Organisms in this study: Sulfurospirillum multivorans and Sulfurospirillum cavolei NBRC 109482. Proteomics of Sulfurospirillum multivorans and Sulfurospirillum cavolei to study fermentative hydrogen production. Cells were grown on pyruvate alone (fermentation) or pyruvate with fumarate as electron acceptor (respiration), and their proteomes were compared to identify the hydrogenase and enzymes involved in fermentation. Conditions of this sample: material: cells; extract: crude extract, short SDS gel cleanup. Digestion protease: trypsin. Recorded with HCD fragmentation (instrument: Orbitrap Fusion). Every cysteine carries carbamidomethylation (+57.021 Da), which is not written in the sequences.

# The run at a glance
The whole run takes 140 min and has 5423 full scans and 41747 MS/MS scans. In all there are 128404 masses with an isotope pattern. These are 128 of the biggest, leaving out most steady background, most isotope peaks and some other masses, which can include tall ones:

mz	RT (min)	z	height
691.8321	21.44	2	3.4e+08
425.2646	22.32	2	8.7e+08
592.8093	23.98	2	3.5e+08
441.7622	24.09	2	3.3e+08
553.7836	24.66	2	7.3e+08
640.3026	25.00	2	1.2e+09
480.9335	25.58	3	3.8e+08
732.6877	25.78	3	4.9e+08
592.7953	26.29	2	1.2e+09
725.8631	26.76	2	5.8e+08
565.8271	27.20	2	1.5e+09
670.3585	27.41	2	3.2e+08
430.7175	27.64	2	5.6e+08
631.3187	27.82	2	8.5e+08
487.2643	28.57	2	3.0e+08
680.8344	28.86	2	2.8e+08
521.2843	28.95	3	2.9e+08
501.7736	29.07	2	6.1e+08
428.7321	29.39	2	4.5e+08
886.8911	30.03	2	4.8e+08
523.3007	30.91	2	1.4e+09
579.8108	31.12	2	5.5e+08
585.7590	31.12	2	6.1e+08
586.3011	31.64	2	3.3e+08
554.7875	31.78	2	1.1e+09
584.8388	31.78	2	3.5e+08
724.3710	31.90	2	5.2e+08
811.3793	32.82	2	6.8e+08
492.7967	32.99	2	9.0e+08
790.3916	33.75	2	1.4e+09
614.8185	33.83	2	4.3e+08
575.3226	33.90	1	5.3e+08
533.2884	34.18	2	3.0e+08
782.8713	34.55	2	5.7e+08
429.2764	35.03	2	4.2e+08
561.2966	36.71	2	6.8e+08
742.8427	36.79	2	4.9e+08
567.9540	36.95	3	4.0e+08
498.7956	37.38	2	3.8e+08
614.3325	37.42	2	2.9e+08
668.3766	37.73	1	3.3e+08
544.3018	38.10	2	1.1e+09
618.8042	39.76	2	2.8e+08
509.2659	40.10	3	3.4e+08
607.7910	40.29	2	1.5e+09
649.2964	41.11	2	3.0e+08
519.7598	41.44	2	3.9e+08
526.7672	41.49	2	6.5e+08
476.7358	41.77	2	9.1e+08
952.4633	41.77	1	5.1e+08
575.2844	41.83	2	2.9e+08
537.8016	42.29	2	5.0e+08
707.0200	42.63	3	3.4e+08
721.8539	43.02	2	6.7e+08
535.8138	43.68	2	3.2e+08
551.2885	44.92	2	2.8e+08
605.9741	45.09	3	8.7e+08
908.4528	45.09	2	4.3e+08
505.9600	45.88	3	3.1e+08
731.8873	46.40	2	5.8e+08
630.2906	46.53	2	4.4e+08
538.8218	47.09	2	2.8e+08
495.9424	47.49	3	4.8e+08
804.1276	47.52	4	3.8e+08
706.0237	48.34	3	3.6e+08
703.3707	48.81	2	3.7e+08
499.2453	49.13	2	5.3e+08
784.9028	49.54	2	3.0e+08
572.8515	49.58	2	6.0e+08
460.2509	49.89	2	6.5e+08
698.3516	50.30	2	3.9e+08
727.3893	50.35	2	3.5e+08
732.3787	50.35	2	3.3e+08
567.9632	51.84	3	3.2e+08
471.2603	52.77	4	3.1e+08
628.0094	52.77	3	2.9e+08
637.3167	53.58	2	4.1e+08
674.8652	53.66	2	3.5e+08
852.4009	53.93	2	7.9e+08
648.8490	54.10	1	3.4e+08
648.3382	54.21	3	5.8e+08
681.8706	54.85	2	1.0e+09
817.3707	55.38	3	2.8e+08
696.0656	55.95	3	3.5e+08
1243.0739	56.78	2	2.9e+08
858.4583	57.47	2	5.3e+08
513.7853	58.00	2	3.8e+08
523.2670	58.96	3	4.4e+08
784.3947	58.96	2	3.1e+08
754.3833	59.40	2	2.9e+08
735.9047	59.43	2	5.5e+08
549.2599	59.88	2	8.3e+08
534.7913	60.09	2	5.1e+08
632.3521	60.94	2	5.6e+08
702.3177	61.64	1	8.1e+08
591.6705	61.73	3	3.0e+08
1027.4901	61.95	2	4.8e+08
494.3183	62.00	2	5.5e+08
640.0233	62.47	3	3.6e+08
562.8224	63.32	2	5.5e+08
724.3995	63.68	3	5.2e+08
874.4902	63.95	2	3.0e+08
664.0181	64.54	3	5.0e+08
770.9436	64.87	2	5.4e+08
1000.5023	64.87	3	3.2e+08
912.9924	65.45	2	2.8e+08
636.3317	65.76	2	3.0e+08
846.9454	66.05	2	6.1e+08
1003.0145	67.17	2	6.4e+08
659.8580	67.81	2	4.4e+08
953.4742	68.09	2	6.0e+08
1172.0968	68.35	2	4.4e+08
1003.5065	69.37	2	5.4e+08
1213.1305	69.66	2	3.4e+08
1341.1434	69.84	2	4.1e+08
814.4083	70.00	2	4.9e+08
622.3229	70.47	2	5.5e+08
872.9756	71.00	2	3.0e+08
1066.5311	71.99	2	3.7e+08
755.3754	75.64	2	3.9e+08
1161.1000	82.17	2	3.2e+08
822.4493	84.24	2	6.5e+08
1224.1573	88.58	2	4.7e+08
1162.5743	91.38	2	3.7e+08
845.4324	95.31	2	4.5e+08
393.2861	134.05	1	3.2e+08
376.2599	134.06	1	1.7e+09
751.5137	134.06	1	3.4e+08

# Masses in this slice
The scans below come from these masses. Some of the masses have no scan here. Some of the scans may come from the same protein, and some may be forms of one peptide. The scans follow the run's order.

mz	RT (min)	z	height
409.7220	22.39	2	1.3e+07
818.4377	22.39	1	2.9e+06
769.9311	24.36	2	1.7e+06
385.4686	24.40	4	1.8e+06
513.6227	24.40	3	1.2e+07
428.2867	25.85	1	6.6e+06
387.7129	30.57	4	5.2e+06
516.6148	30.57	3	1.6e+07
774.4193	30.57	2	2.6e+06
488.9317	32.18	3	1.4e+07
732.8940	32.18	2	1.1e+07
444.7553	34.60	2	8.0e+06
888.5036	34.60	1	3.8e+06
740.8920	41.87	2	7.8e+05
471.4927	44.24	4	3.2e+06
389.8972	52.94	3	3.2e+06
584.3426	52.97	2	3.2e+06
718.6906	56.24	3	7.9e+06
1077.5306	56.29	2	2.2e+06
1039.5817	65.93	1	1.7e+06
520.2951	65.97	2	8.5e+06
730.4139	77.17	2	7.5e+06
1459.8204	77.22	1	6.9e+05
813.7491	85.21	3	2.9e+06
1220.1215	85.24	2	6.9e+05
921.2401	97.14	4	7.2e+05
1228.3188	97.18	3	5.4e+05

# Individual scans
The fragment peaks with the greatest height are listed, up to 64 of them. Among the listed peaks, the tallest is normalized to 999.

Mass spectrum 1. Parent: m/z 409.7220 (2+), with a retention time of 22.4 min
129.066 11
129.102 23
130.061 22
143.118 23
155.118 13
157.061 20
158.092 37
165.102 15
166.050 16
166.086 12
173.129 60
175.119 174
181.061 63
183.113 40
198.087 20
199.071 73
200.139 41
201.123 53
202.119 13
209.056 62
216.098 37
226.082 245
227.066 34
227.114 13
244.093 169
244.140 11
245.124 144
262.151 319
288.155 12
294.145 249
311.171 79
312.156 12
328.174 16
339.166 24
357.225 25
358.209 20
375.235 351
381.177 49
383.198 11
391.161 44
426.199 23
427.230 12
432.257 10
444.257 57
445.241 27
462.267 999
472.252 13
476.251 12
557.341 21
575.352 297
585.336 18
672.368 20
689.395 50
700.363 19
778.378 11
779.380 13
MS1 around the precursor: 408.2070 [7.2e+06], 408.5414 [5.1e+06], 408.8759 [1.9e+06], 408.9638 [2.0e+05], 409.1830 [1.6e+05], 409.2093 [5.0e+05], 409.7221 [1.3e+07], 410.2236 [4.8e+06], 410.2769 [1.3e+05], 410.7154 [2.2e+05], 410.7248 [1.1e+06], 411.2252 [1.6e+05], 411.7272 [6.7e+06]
Sequences that fit:
  ENISISR, probability 99%
Explained peaks:
* 462.267 = y(4)
* 375.235 = y(3)
* 262.151 = y(2)
* 575.352 = y(5)
* 226.082 = b(2)-H2O
* 175.119 = y(1)
* 244.093 = b(2)
* 245.124 = y(2)-NH3
* 173.129 = int(IS-CO)
* 444.257 = y(4)-H2O
* 201.123 = int(IS)
* 689.395 = y(6)
* 183.113 = int(IS-H2O)
* 216.098 = a(2)
* 158.092 = y(1)-NH3
* 227.066 = b(2)-NH3
* 445.241 = y(4)-NH3
* 357.225 = y(3)-H2O
* 339.166 = b(3)-H2O
* 426.199 = b(4)-H2O
* 557.341 = y(5)-H2O
* 358.209 = y(3)-NH3
* 672.368 = y(6)-NH3
* 288.155 = int(SIS)
* 244.140 = y(2)-H2O

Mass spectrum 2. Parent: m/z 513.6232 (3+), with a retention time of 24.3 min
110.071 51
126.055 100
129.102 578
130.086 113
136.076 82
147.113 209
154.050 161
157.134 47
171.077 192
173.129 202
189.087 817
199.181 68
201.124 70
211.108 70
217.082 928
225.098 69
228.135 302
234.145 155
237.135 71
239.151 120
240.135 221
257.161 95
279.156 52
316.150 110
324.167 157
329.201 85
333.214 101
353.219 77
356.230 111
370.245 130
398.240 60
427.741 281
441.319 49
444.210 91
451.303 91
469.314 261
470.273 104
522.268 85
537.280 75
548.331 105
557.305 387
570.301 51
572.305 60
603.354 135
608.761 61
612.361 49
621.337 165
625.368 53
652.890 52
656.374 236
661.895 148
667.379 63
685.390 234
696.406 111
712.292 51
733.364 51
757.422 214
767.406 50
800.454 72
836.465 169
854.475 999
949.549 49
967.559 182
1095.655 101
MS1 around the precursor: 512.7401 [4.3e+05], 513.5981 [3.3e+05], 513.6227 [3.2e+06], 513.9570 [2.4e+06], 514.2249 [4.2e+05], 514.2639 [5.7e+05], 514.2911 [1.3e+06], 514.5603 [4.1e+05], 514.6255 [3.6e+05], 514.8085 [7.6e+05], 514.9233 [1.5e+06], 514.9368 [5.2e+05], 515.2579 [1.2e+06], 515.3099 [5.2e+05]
Sequences that fit:
  SEVQKLPTVSHVSK, probability 99%
Explained peaks:
* 854.475 = y(8)
* 217.082 = b(2)
* 189.087 = a(2)
* 129.102 = y(1)-H2O
* 557.305 = y(5)
* 228.135 = int(VQ)
* 427.741 = y(8)(2+)
* 469.314 = int(VQKL)
* 656.374 = y(6)
* 685.390 = b(6)
* 757.422 = y(7)
* 147.113 = y(1)
* 173.129 = int(TV-CO)
* 967.559 = y(9)
* 836.465 = y(8)-H2O
* 621.337 = int(PTVSHV)
* 324.167 = int(VSH)
* 234.145 = y(2)
* 661.895 = y(12)(2+)
* 603.354 = y(11)-H2O(2+)
* 370.245 = int(QKL)
* 130.086 = y(1)-NH3
* 356.230 = int(VQK)
* 316.150 = b(3)
* 548.331 = y(10)(2+)
* 470.273 = y(4)
* 333.214 = y(3)
* 1095.655 = y(10)
* 257.161 = int(QK)
* 444.210 = b(4)
* 522.268 = int(PTVSH)
* 237.135 = int(HV)
* 201.124 = int(TV)
* 225.098 = int(SH)
* 667.379 = b(6)-H2O
* 572.305 = b(5)
* 279.156 = y(5)(2+)
* 652.890 = y(12)-H2O(2+)
* 110.071 = immonium H
* 612.361 = y(11)(2+)
* 949.549 = y(9)-H2O

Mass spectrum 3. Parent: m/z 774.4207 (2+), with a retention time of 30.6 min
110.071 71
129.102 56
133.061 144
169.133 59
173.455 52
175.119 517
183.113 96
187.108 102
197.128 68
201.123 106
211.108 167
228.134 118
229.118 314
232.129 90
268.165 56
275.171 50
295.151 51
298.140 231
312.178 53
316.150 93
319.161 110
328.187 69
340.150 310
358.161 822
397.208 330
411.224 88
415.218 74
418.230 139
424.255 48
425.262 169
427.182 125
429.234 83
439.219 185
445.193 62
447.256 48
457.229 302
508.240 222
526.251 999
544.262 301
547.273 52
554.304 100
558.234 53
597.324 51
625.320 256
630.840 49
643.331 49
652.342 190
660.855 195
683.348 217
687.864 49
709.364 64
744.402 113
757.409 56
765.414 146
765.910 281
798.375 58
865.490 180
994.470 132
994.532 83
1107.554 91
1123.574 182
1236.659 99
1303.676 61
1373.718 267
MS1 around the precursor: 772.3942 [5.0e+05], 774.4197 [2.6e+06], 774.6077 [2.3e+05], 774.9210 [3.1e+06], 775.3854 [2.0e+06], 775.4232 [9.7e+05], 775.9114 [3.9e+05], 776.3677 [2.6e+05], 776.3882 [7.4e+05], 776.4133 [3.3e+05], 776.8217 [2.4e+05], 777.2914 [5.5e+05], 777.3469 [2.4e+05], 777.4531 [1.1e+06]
Sequences that fit:
  LNPVIGRDEEIHR, probability 99%
Explained peaks:
* 175.119 = y(1)
* 765.910 = precursor-NH3(2+)
* 1373.718 = b(12)
* 683.348 = y(5)
* 660.855 = y(11)(2+)
* 652.342 = y(11)-NH3(2+)
* 1123.574 = b(10)
* 865.490 = b(8)
* 425.262 = y(3)
* 211.108 = b(2)-NH3
* 765.414 = precursor-H2O(2+)
* 994.470 = y(8)-NH3
* 228.134 = b(2)
* 554.304 = y(4)
* 1236.659 = b(11)
* 1107.554 = y(9)-NH3
* 994.532 = b(9)
* 110.071 = immonium H
* 709.364 = y(12)-NH3(2+)
* 1303.676 = y(11)-NH3
* 798.375 = y(6)
* 312.178 = y(2)
* 295.151 = y(2)-NH3
* 424.255 = b(4)

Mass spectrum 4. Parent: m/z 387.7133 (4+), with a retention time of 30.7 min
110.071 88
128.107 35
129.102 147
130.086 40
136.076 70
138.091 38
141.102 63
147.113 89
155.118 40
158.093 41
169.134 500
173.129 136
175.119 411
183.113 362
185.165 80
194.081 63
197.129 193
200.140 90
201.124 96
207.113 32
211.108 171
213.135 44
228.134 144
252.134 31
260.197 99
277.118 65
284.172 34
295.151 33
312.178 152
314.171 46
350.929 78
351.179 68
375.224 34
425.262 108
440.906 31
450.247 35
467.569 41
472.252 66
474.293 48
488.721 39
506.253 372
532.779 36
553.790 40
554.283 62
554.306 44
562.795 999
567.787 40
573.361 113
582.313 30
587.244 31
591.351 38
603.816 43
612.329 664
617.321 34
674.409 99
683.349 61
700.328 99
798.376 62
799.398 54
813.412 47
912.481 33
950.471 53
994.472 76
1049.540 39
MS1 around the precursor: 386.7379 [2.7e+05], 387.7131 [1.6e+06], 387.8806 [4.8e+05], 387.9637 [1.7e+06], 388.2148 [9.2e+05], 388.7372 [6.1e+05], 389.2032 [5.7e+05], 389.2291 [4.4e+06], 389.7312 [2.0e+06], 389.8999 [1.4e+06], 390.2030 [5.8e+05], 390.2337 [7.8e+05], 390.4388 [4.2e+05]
Same neutral mass as scan 3, at another charge and at about the same time. Recurring here: that scan's b(2), y(1), y(2), y(3), y(4), y(5) and y(6).
Sequences that fit:
  LNPVIGRDEEIHR, probability 99%
Explained peaks:
* 562.795 = y(9)(2+)
* 612.329 = y(10)(2+)
* 169.134 = int(PV-CO)
* 175.119 = y(1)
* 506.253 = y(8)(2+)
* 197.129 = int(PV)
* 211.108 = b(2)-NH3
* 312.178 = y(2)
* 228.134 = b(2)
* 425.262 = y(3)
* 200.140 = a(2)
* 110.071 = immonium H
* 994.472 = y(8)-NH3
* 798.376 = y(6)
* 554.283 = y(9)-NH3(2+)
* 683.349 = y(5)
* 554.306 = y(4)
* 213.135 = y(3)(2+)
* 603.816 = y(10)-NH3(2+)
* 158.093 = y(1)-NH3
* 553.790 = y(9)-H2O(2+)
* 295.151 = y(2)-NH3
* 440.906 = y(11)(3+)

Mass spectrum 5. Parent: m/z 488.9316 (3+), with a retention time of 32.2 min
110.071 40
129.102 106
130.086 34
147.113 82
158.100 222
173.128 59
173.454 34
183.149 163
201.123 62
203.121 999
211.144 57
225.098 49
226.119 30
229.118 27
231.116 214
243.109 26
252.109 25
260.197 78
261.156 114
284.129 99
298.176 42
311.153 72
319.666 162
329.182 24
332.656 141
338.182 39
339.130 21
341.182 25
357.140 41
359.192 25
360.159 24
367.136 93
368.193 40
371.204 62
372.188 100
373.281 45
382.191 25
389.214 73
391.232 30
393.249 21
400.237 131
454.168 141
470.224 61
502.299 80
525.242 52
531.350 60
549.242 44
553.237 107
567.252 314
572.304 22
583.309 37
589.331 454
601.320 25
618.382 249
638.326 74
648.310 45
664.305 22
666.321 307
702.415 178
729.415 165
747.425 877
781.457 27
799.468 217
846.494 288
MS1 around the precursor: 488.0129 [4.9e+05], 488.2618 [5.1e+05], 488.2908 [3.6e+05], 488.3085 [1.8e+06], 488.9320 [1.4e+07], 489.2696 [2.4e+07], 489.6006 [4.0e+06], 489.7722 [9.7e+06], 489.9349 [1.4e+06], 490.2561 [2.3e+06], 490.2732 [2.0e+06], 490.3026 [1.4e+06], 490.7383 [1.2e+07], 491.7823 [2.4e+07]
Sequences that fit:
  ISHNDVPLSLQNK, probability 99%
Explained peaks:
* 589.331 = y(5)
* 567.252 = b(5)
* 666.321 = b(6)
* 799.468 = y(7)
* 702.415 = y(6)
* 454.168 = int(SHND)
* 400.237 = y(7)(2+)
* 261.156 = y(2)
* 129.102 = y(1)-H2O
* 372.188 = y(3)-NH3
* 284.129 = b(5)(2+)
* 367.136 = int(HND)
* 147.113 = y(1)
* 502.299 = y(4)
* 638.326 = a(6)
* 389.214 = y(3)
* 201.123 = b(2)
* 371.204 = y(3)-H2O
* 173.128 = a(2)
* 648.310 = b(6)-H2O
* 549.242 = b(5)-H2O
* 298.176 = int(PLS)
* 110.071 = immonium H
* 338.182 = b(3)
* 130.086 = y(1)-NH3
* 391.232 = y(7)-H2O(2+)
* 781.457 = y(7)-H2O
* 382.191 = b(7)(2+)
* 329.182 = int(SLQ)
* 572.304 = y(5)-NH3

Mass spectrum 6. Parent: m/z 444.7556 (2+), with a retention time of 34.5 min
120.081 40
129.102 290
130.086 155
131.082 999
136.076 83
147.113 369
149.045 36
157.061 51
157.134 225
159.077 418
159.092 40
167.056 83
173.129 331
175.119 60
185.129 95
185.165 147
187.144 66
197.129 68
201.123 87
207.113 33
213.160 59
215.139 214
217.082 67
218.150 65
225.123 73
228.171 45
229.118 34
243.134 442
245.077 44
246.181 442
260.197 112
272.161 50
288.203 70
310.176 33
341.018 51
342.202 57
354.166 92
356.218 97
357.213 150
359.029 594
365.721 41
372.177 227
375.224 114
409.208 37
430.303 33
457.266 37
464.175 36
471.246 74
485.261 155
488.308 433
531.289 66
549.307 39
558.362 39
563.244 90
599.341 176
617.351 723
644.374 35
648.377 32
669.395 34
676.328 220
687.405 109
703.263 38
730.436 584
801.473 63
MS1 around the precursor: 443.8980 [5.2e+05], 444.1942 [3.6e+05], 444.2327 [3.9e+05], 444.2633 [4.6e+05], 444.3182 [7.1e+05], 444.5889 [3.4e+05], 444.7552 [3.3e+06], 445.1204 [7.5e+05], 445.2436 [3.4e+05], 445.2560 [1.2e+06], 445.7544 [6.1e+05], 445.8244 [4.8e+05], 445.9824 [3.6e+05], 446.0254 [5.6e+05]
Sequences that fit:
  SAIELEVK, probability 99%
Explained peaks:
* 131.082 = a(2)
* 617.351 = y(5)
* 730.436 = y(6)
* 246.181 = y(2)
* 243.134 = int(IE)
* 488.308 = y(4)
* 159.077 = b(2)
* 147.113 = y(1)
* 129.102 = y(1)-H2O
* 372.177 = int(ELE)
* 157.134 = int(AI-CO)
* 215.139 = int(IE-CO)
* 599.341 = y(5)-H2O
* 130.086 = y(1)-NH3
* 485.261 = int(IELE)
* 357.213 = y(3)-H2O
* 375.224 = y(3)
* 356.218 = int(IEL)
* 185.129 = int(AI)
* 354.166 = int(ELE-H2O)
* 201.123 = int(EV-CO)
* 471.246 = int(ELEV)
* 225.123 = int(IE-H2O)
* 801.473 = y(7)
* 342.202 = int(LEV)
* 272.161 = b(3)
* 228.171 = y(2)-H2O
* 365.721 = y(6)(2+)
* 229.118 = int(EV)

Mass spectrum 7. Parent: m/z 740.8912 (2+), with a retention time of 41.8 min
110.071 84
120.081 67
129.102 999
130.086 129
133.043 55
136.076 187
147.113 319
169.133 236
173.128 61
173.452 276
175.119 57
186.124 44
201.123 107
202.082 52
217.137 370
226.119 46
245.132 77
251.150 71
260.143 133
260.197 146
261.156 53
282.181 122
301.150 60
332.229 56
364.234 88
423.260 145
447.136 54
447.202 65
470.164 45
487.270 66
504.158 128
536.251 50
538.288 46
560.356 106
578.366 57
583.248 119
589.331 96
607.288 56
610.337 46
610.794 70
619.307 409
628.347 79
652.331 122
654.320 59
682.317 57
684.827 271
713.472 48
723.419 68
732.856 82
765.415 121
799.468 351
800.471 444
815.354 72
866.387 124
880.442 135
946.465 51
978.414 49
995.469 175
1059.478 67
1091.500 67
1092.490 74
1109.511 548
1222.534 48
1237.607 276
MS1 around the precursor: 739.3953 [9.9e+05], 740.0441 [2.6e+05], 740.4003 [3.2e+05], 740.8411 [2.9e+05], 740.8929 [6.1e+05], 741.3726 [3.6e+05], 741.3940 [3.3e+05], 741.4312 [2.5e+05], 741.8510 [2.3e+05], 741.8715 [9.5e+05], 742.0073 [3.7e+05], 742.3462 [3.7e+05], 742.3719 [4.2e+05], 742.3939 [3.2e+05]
Compared with scan 5, the neutral mass is about 15.99 Da heavier. Shared peaks include that scan's b(2), y(1), y(2), y(5) and y(7). Moved by the same mass: scan 5's b(5) to 583.248, b(6) to 682.317.
Sequences that fit:
  ISH(ox)NDVPLSLQNK, probability 70%
  other, probability 30%
Explained peaks:
* 129.102 = y(1)-H2O
* 799.468 = y(7)
* 147.113 = y(1)
* 130.086 = y(1)-NH3
* 583.248 = b(5)
* 201.123 = b(2)
* 589.331 = y(5)
* 110.071 = immonium H
* 173.128 = a(2)
* 654.320 = a(6)
* 682.317 = b(6)
* 261.156 = y(2)

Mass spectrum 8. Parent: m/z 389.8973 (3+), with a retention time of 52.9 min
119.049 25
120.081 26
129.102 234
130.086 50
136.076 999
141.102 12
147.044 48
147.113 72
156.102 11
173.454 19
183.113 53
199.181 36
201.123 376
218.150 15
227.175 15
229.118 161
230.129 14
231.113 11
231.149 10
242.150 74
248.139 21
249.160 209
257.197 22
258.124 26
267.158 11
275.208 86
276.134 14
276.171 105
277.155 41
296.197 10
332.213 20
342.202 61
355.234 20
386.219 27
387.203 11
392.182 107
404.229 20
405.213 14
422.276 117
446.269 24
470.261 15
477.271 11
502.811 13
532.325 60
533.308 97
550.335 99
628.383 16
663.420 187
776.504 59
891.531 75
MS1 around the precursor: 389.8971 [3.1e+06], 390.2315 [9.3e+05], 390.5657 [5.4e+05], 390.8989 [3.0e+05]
Sequences that fit:
  YLDLLQFKK, probability 99%
Explained peaks:
* 136.076 = immonium Y
* 201.123 = int(LD-CO)
* 129.102 = y(1)-H2O
* 249.160 = a(2)
* 663.420 = y(5)
* 229.118 = int(LD)
* 422.276 = y(3)
* 392.182 = b(3)
* 276.171 = int(FK)
* 550.335 = y(4)
* 533.308 = y(4)-NH3
* 275.208 = y(2)
* 891.531 = y(7)
* 242.150 = int(LQ)
* 147.113 = y(1)
* 342.202 = int(LDL)
* 532.325 = y(4)-H2O
* 776.504 = y(6)
* 130.086 = y(1)-NH3
* 277.155 = b(2)
* 199.181 = int(LL-CO)
* 120.081 = immonium F
* 446.269 = y(7)(2+)
* 257.197 = y(2)-H2O
* 248.139 = int(QF-CO)
* 355.234 = int(LLQ)
* 332.213 = y(5)(2+)
* 404.229 = int(QFK)
* 227.175 = int(LL)
* 470.261 = int(DLLQ)
* 276.134 = int(QF)
* 502.811 = y(8)(2+)
* 267.158 = y(4)-NH3(2+)

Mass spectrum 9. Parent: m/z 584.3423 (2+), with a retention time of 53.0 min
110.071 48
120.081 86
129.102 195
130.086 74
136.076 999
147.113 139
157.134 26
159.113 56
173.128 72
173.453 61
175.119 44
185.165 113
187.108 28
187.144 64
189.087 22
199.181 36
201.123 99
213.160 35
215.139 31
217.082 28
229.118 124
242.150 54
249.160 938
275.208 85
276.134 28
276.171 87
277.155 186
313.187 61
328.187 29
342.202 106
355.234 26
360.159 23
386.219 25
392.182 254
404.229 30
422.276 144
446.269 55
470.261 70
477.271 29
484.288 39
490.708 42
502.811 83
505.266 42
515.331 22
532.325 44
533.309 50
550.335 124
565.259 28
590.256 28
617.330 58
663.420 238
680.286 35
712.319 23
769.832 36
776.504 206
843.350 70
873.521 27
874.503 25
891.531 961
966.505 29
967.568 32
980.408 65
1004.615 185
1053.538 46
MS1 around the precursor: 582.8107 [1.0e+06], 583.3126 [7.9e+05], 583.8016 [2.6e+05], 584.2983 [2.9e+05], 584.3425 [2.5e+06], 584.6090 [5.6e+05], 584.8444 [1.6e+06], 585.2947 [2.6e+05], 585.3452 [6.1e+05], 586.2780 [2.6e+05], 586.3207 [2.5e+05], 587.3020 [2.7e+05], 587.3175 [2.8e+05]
The same neutral mass as scan 8, at another charge and at about the same time. The peaks in common include scan 8's y(2), y(3), y(4), y(5), y(6), y(7), y(7)(2+) and y(8)(2+).
Sequences that fit:
  YLDLLQFKK, probability 99%
Explained peaks:
* 136.076 = immonium Y
* 891.531 = y(7)
* 249.160 = a(2)
* 392.182 = b(3)
* 663.420 = y(5)
* 776.504 = y(6)
* 129.102 = y(1)-H2O
* 277.155 = b(2)
* 1004.615 = y(8)
* 422.276 = y(3)
* 147.113 = y(1)
* 229.118 = int(LD)
* 550.335 = y(4)
* 342.202 = int(LDL)
* 201.123 = int(LD-CO)
* 276.171 = int(FK)
* 120.081 = immonium F
* 275.208 = y(2)
* 502.811 = y(8)(2+)
* 130.086 = y(1)-NH3
* 470.261 = int(DLLQ)
* 446.269 = y(7)(2+)
* 242.150 = int(LQ)
* 533.309 = y(4)-NH3
* 532.325 = y(4)-H2O
* 505.266 = b(4)
* 404.229 = int(QFK)
* 477.271 = a(4)
* 276.134 = int(QF)
* 873.521 = y(7)-H2O
* 355.234 = int(LLQ)
* 874.503 = y(7)-NH3

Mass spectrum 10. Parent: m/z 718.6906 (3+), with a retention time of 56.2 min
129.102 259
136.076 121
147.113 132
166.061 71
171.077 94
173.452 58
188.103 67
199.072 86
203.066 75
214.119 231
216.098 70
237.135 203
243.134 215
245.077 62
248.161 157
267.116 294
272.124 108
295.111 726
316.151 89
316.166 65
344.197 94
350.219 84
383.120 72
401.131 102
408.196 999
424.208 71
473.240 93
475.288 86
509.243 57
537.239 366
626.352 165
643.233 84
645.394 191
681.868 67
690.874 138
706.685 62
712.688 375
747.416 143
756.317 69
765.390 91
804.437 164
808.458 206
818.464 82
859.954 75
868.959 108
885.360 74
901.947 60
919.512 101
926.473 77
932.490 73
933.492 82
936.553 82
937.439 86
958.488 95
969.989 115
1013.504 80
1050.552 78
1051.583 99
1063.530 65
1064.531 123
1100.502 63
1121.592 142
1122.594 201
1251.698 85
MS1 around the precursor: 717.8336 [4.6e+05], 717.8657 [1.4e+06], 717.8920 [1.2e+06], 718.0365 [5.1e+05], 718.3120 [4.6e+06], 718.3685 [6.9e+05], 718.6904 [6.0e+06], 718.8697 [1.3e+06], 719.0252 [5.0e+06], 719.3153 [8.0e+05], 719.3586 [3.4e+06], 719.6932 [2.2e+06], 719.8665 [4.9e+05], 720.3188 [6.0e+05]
Sequences that fit:
  QSSDENLESLDKYGINLTK, probability 99%
Explained peaks:
* 712.688 = precursor-H2O(3+)
* 129.102 = y(1)-H2O
* 808.458 = y(7)
* 645.394 = y(6)
* 626.352 = y(11)(2+)
* 804.437 = y(14)(2+)
* 248.161 = y(2)
* 747.416 = y(13)(2+)
* 690.874 = y(12)(2+)
* 147.113 = y(1)
* 136.076 = immonium Y
* 969.989 = y(17)(2+)
* 868.959 = y(15)(2+)
* 401.131 = b(4)-NH3
* 1051.583 = y(9)
* 475.288 = y(4)
* 199.072 = b(2)-NH3
* 1251.698 = y(11)
* 643.233 = b(6)-H2O
* 936.553 = y(8)
* 1013.504 = y(18)(2+)
* 926.473 = y(16)(2+)
* 859.954 = y(15)-H2O(2+)
* 885.360 = b(8)-H2O
* 216.098 = b(2)
* 756.317 = b(7)-H2O
* 681.868 = y(12)-H2O(2+)
* 188.103 = a(2)
Probable second peptide in the scan: SDLAMTGELTLTGK, charge 2, m/z 718.87; its peaks: b(2) 203.066, b(3) 316.151, y(8) 818.464, y(9) 919.512, y(10) 1050.552, y(11) 1121.592

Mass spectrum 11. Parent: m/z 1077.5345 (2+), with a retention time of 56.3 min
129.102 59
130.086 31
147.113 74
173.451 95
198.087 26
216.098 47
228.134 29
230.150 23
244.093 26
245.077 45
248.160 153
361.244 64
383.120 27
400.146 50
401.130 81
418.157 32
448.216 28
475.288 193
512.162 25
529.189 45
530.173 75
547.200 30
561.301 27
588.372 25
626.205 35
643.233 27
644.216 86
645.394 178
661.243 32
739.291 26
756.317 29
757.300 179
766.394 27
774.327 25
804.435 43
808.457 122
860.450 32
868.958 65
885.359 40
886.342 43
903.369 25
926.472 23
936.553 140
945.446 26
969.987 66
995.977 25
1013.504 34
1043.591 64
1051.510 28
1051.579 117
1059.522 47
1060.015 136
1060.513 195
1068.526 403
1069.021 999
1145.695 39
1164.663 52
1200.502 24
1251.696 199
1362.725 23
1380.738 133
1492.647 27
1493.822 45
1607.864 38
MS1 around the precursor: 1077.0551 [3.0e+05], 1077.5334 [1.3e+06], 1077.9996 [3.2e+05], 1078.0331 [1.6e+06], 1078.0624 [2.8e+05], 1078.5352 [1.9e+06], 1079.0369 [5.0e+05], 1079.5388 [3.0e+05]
Same neutral mass as scan 10, at another charge and at about the same time. Shared peaks include that scan's y(8), y(9), y(11), y(14)(2+), y(15)(2+), y(16)(2+), y(17)(2+) and y(18)(2+).
Sequences that fit:
  QSSDENLESLDKYGINLTK, probability 99%
Explained peaks:
* 1069.021 = precursor-NH3(2+)
* 1068.526 = precursor-H2O(2+)
* 1251.696 = y(11)
* 475.288 = y(4)
* 757.300 = b(7)-NH3
* 645.394 = y(6)
* 248.160 = y(2)
* 936.553 = y(8)
* 1380.738 = y(12)
* 808.457 = y(7)
* 1051.579 = y(9)
* 644.216 = b(6)-NH3
* 401.130 = b(4)-NH3
* 530.173 = b(5)-NH3
* 147.113 = y(1)
* 969.987 = y(17)(2+)
* 868.958 = y(15)(2+)
* 361.244 = y(3)
* 129.102 = y(1)-H2O
* 1164.663 = y(10)
* 400.146 = b(4)-H2O
* 216.098 = b(2)
* 529.189 = b(5)-H2O
* 1493.822 = y(13)
* 245.077 = int(DE)
* 886.342 = b(8)-NH3
* 804.435 = y(14)(2+)
* 885.359 = b(8)-H2O
* 1607.864 = y(14)
* 1013.504 = y(18)(2+)
* 860.450 = y(15)-NH3(2+)
* 661.243 = b(6)
* 418.157 = b(4)
* 130.086 = y(1)-NH3
* 547.200 = b(5)
* 228.134 = int(NL)
* 756.317 = b(7)-H2O
* 448.216 = int(YGIN)
* 1492.647 = b(13)-NH3
* 643.233 = b(6)-H2O
* 198.087 = b(2)-H2O
* 945.446 = b(17)-NH3(2+)
* 244.093 = int(EN)
* 903.369 = b(8)
* 774.327 = b(7)
* 588.372 = y(5)
* 1200.502 = b(11)-H2O
* 230.150 = y(2)-H2O
* 1362.725 = y(12)-H2O
* 926.472 = y(16)(2+)

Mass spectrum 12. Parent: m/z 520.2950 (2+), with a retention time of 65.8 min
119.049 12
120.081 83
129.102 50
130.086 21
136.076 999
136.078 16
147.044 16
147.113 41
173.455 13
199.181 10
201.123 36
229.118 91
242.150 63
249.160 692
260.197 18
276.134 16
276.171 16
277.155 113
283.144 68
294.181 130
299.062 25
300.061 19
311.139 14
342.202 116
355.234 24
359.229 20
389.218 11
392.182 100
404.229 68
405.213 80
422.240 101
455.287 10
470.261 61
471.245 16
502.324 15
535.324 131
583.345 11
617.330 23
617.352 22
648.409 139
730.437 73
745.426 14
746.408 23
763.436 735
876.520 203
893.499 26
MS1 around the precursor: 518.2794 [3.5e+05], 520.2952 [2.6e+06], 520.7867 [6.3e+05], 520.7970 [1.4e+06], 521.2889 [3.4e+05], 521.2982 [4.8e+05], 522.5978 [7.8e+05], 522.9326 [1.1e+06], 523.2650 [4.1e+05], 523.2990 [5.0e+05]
Relative to scan 9, the neutral mass is about 128.09 Da lighter. The peaks in common include that scan's b(2), b(3) and y(1). Shifted by that mass: scan 9's y(3) to 294.181 (y(2) here), y(4) to 422.240 (y(3) here), y(5) to 535.324 (y(4) here), y(6) to 648.409 (y(5) here), y(7) to 763.436 (y(6) here).
Sequences that fit:
  YLDLLQFK, probability 99%
Explained peaks:
* 136.076 = immonium Y
* 763.436 = y(6)
* 249.160 = a(2)
* 876.520 = y(7)
* 648.409 = y(5)
* 535.324 = y(4)
* 294.181 = y(2)
* 342.202 = int(LDL)
* 277.155 = b(2)
* 422.240 = y(3)
* 392.182 = b(3)
* 229.118 = int(LD)
* 120.081 = immonium F
* 405.213 = y(3)-NH3
* 404.229 = y(3)-H2O
* 242.150 = int(LQ)
* 470.261 = int(DLLQ)
* 129.102 = y(1)-H2O
* 147.113 = y(1)
* 201.123 = int(LD-CO)
* 355.234 = int(LLQ)
* 746.408 = b(6)
* 130.086 = y(1)-NH3
* 276.134 = int(QF)
* 276.171 = y(2)-H2O
* 745.426 = y(6)-H2O
* 389.218 = int(LQF)
* 455.287 = int(LDLL)

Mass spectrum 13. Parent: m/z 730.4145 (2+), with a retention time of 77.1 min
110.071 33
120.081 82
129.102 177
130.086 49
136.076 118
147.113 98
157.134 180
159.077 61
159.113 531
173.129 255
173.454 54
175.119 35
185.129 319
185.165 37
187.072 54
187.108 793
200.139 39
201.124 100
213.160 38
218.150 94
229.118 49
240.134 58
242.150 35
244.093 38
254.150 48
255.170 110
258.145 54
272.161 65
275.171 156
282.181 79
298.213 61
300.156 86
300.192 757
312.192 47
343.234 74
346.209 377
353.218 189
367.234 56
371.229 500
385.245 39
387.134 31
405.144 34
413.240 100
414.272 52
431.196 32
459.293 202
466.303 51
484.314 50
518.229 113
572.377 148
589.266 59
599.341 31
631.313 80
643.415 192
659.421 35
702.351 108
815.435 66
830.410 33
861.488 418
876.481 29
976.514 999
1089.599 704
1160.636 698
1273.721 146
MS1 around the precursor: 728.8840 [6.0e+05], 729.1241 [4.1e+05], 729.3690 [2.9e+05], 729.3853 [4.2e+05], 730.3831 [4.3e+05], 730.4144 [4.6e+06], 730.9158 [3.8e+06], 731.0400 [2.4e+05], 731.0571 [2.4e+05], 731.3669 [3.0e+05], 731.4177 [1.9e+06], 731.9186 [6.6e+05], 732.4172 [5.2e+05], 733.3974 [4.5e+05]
Sequences that fit:
  SVIALDMSALIAGAK, probability 99%
Explained peaks:
* 976.514 = y(10)
* 187.108 = b(2)
* 300.192 = b(3)
* 1089.599 = y(11)
* 1160.636 = y(12)
* 159.113 = a(2)
* 371.229 = b(4)
* 861.488 = y(9)
* 346.209 = y(4)
* 185.129 = int(IA)
* 459.293 = y(5)
* 643.415 = y(7)
* 353.218 = b(4)-H2O
* 157.134 = int(IA-CO)
* 129.102 = y(1)-H2O
* 275.171 = y(3)
* 572.377 = y(6)
* 1273.721 = y(13)
* 413.240 = int(IALD)
* 201.124 = y(2)-NH3
* 147.113 = y(1)
* 218.150 = y(2)
* 300.156 = int(ALD)
* 282.181 = b(3)-H2O
* 343.234 = a(4)
* 272.161 = int(SAL)
* 298.213 = int(IAL)
* 159.077 = int(SA)
* 258.145 = y(3)-NH3
* 466.303 = b(5)-H2O
* 484.314 = b(5)
* 229.118 = int(LD)
* 130.086 = y(1)-NH3
* 254.150 = int(SAL-H2O)
* 385.245 = int(SALI)
* 200.139 = y(2)-H2O
* 213.160 = int(VI)
* 185.165 = int(VI-CO)
* 242.150 = int(IAG)
* 405.144 = int(DMSA)
* 431.196 = int(ALDM)
* 599.341 = b(6)

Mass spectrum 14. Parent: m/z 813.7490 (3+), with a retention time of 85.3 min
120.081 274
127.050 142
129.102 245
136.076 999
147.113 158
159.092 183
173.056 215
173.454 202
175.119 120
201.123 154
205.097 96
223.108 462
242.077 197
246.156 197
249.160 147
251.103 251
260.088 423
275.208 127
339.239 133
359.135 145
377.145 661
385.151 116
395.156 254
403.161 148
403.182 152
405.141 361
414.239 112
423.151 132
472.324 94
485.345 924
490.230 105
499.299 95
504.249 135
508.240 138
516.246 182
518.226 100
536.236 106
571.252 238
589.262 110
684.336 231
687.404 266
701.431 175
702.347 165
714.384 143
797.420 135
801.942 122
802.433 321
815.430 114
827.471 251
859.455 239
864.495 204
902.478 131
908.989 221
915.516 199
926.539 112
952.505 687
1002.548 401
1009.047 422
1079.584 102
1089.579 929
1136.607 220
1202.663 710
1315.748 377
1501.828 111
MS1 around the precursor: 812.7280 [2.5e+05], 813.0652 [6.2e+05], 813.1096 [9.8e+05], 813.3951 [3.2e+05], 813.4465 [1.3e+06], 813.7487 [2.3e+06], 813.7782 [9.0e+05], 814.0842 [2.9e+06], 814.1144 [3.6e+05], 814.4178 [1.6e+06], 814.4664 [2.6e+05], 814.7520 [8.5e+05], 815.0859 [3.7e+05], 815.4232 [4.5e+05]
Sequences that fit:
  GDSYLSVDTWLLSSLDSDPLKK, probability 99%
Explained peaks:
* 136.076 = immonium Y
* 1089.579 = y(10)
* 485.345 = y(4)
* 1202.663 = y(11)
* 952.505 = y(17)(2+)
* 223.108 = int(SY-CO)
* 260.088 = b(3)
* 1009.047 = y(18)(2+)
* 1002.548 = y(9)
* 1315.748 = y(12)
* 405.141 = b(4)-H2O
* 802.433 = y(7)
* 687.404 = y(6)
* 395.156 = a(4)
* 251.103 = int(SY)
* 129.102 = y(1)-H2O
* 859.455 = y(15)(2+)
* 908.989 = y(16)(2+)
* 173.056 = b(2)
* 915.516 = y(8)
* 242.077 = b(3)-H2O
* 159.092 = immonium W
* 516.246 = int(DTWL)
* 147.113 = y(1)
* 201.123 = int(LS)
* 403.182 = int(SVDT)
* 403.161 = int(DTW)
* 508.240 = a(5)
* 339.239 = int(PLK)
* 423.151 = b(4)
* 275.208 = y(2)
* 801.942 = y(14)(2+)
* 385.151 = int(DTW-H2O)
* 1501.828 = y(13)
* 536.236 = b(5)
* 518.226 = b(5)-H2O

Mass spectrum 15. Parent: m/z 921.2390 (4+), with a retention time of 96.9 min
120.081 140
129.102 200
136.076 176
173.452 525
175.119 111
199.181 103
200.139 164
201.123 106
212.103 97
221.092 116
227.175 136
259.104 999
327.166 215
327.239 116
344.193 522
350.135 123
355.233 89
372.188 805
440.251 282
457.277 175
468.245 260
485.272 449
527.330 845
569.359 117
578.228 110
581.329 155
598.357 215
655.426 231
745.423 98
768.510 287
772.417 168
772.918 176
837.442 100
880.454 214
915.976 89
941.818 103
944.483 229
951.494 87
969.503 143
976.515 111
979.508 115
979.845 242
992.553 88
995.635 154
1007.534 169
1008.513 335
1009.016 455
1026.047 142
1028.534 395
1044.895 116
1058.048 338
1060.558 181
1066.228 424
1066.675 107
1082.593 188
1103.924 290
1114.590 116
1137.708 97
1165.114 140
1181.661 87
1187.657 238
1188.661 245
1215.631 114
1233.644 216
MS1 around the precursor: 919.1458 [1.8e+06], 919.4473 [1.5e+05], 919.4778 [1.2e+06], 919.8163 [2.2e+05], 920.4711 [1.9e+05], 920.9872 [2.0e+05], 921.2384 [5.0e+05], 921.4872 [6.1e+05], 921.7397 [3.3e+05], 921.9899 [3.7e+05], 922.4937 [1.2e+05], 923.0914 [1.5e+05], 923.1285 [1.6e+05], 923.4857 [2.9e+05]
Sequences that fit:
  SGNIILFIDEIHTIVGAGASEGSM(ox)DAANILKPALAR selected as M+1, probability 99%
Explained peaks:
* 259.104 = b(3)
* 527.330 = y(5)
* 372.188 = b(4)
* 344.193 = a(4)
* 1009.016 = y(21)(2+)+i
* 485.272 = b(5)
* 1066.228 = y(31)(3+)
* 1028.534 = y(30)(3+)
* 1058.048 = y(22)(2+)
* 1008.513 = y(21)(2+)
* 1103.924 = y(32)(3+)
* 768.510 = y(7)
* 468.245 = b(5)-NH3
* 979.845 = y(29)(3+)+i
* 655.426 = y(6)
* 944.483 = y(19)(2+)
* 1233.644 = y(25)(2+)
* 598.357 = b(6)
* 880.454 = y(17)(2+)
* 1082.593 = y(23)-CH4SO(2+)
* 1060.558 = b(21)-H2O(2+)
* 772.918 = y(15)(2+)+i
* 457.277 = a(5)
* 772.417 = y(15)(2+)
* 581.329 = b(6)-NH3
* 995.635 = y(9)
* 1026.047 = y(22)-CH4SO(2+)
* 120.081 = immonium F
* 1165.114 = y(24)(2+)
* 227.175 = int(II)
* 569.359 = y(11)(2+)
* 1114.590 = y(23)(2+)
* 979.508 = y(29)(3+)
* 976.515 = y(21)-CH4SO(2+)
* 175.119 = y(1)
* 1066.675 = y(10)
* 941.818 = y(28)(3+)
* 199.181 = int(II-CO)
* 745.423 = b(7)
* 1137.708 = y(11)
* 915.976 = y(18)(2+)

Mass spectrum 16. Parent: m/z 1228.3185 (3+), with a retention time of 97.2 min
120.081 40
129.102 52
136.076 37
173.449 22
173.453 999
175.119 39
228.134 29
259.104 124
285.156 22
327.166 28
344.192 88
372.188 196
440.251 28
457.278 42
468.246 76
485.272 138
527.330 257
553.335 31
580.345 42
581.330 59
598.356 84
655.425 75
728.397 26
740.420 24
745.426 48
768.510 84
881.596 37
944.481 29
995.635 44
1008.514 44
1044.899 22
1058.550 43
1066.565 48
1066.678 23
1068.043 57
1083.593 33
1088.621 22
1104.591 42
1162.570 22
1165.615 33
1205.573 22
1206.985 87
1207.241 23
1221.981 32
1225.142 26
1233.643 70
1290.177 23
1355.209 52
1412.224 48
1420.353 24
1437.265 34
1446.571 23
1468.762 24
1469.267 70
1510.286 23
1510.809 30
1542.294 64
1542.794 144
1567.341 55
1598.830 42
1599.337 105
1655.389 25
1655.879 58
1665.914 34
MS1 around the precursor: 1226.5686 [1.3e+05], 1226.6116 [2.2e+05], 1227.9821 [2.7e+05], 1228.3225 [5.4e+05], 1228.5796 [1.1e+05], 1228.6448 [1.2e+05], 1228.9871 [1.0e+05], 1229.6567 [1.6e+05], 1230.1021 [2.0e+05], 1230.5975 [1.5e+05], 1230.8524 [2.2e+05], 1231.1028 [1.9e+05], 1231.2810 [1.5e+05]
Sequences that fit:
  SGNIILFIDEIHTIVGAGASEGSM(ox)DAANILKPALAR selected as M+2, probability 90%
Explained peaks:
* 527.330 = y(5)
* 372.188 = b(4)
* 1542.794 = y(30)(2+)+i
* 485.272 = b(5)
* 259.104 = b(3)
* 1599.337 = y(31)(2+)+i
* 344.192 = a(4)
* 768.510 = y(7)
* 598.356 = b(6)
* 468.246 = b(5)-NH3
* 655.425 = y(6)
* 1469.267 = y(29)(2+)+i
* 1233.643 = y(25)(2+)
* 1542.294 = y(30)(2+)
* 581.330 = b(6)-NH3
* 1655.879 = y(32)(2+)+i
* 745.426 = b(7)
* 1412.224 = y(28)(2+)
* 1008.514 = y(21)(2+)
* 995.635 = y(9)
* 457.278 = a(5)
* 1598.830 = y(31)(2+)
* 580.345 = b(6)-H2O
* 120.081 = immonium F
* 175.119 = y(1)
* 881.596 = y(8)
* 1665.914 = b(15)
* 1221.981 = precursor-NH3(3+)
* 944.481 = y(19)(2+)
* 228.134 = int(NI)
* 728.397 = b(7)-NH3
* 1655.389 = y(32)(2+)
* 1468.762 = y(29)(2+)
* 1290.177 = y(26)(2+)
* 1066.678 = y(10)
* 285.156 = int(GNI)

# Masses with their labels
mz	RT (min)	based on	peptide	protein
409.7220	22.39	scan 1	ENISISR	clpB
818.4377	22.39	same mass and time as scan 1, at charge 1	ENISISR	clpB
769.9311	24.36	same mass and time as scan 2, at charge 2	SEVQKLPTVSHVSK	clpB
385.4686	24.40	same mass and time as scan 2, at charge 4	SEVQKLPTVSHVSK	clpB
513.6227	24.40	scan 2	SEVQKLPTVSHVSK	clpB
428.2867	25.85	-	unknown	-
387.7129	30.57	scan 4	LNPVIGRDEEIHR	clpB
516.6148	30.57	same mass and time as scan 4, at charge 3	LNPVIGRDEEIHR	clpB
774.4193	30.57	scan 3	LNPVIGRDEEIHR	clpB
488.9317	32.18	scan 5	ISHNDVPLSLQNK	clpB
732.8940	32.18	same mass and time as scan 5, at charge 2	ISHNDVPLSLQNK	clpB
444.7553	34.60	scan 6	SAIELEVK	clpB
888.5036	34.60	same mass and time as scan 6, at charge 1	SAIELEVK	clpB
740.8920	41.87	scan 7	ISH(ox)NDVPLSLQNK (uncertain)	clpB, if the peptide is right
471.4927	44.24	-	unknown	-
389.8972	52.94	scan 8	YLDLLQFKK	clpB
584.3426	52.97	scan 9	YLDLLQFKK	clpB
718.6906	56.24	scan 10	QSSDENLESLDKYGINLTK	clpB
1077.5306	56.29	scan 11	QSSDENLESLDKYGINLTK	clpB
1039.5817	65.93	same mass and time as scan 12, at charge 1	YLDLLQFK	clpB
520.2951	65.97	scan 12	YLDLLQFK	clpB
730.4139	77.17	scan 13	SVIALDMSALIAGAK	clpB
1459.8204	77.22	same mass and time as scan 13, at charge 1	SVIALDMSALIAGAK	clpB
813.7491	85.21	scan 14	GDSYLSVDTWLLSSLDSDPLKK	clpB
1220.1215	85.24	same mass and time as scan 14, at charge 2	GDSYLSVDTWLLSSLDSDPLKK	clpB
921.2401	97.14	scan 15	SGNIILFIDEIHTIVGAGASEGSM(ox)DAANILKPALAR selected as M+1	clpB
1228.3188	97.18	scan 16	SGNIILFIDEIHTIVGAGASEGSM(ox)DAANILKPALAR selected as M+2	clpB

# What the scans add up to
- Scans 1, 2, 3, 4, 5, 6, 8, 9, 10, 11, 12, 13, 14, 15 and 16: 11 peptides of Chaperone protein ClpB (clpB, A0AA86AP25). These scans cover residues 60-88, 105-126, 131-139, 153-171, 178-190, 224-251 and 270-305 of its 857 residues. Scan 7 may belong here too.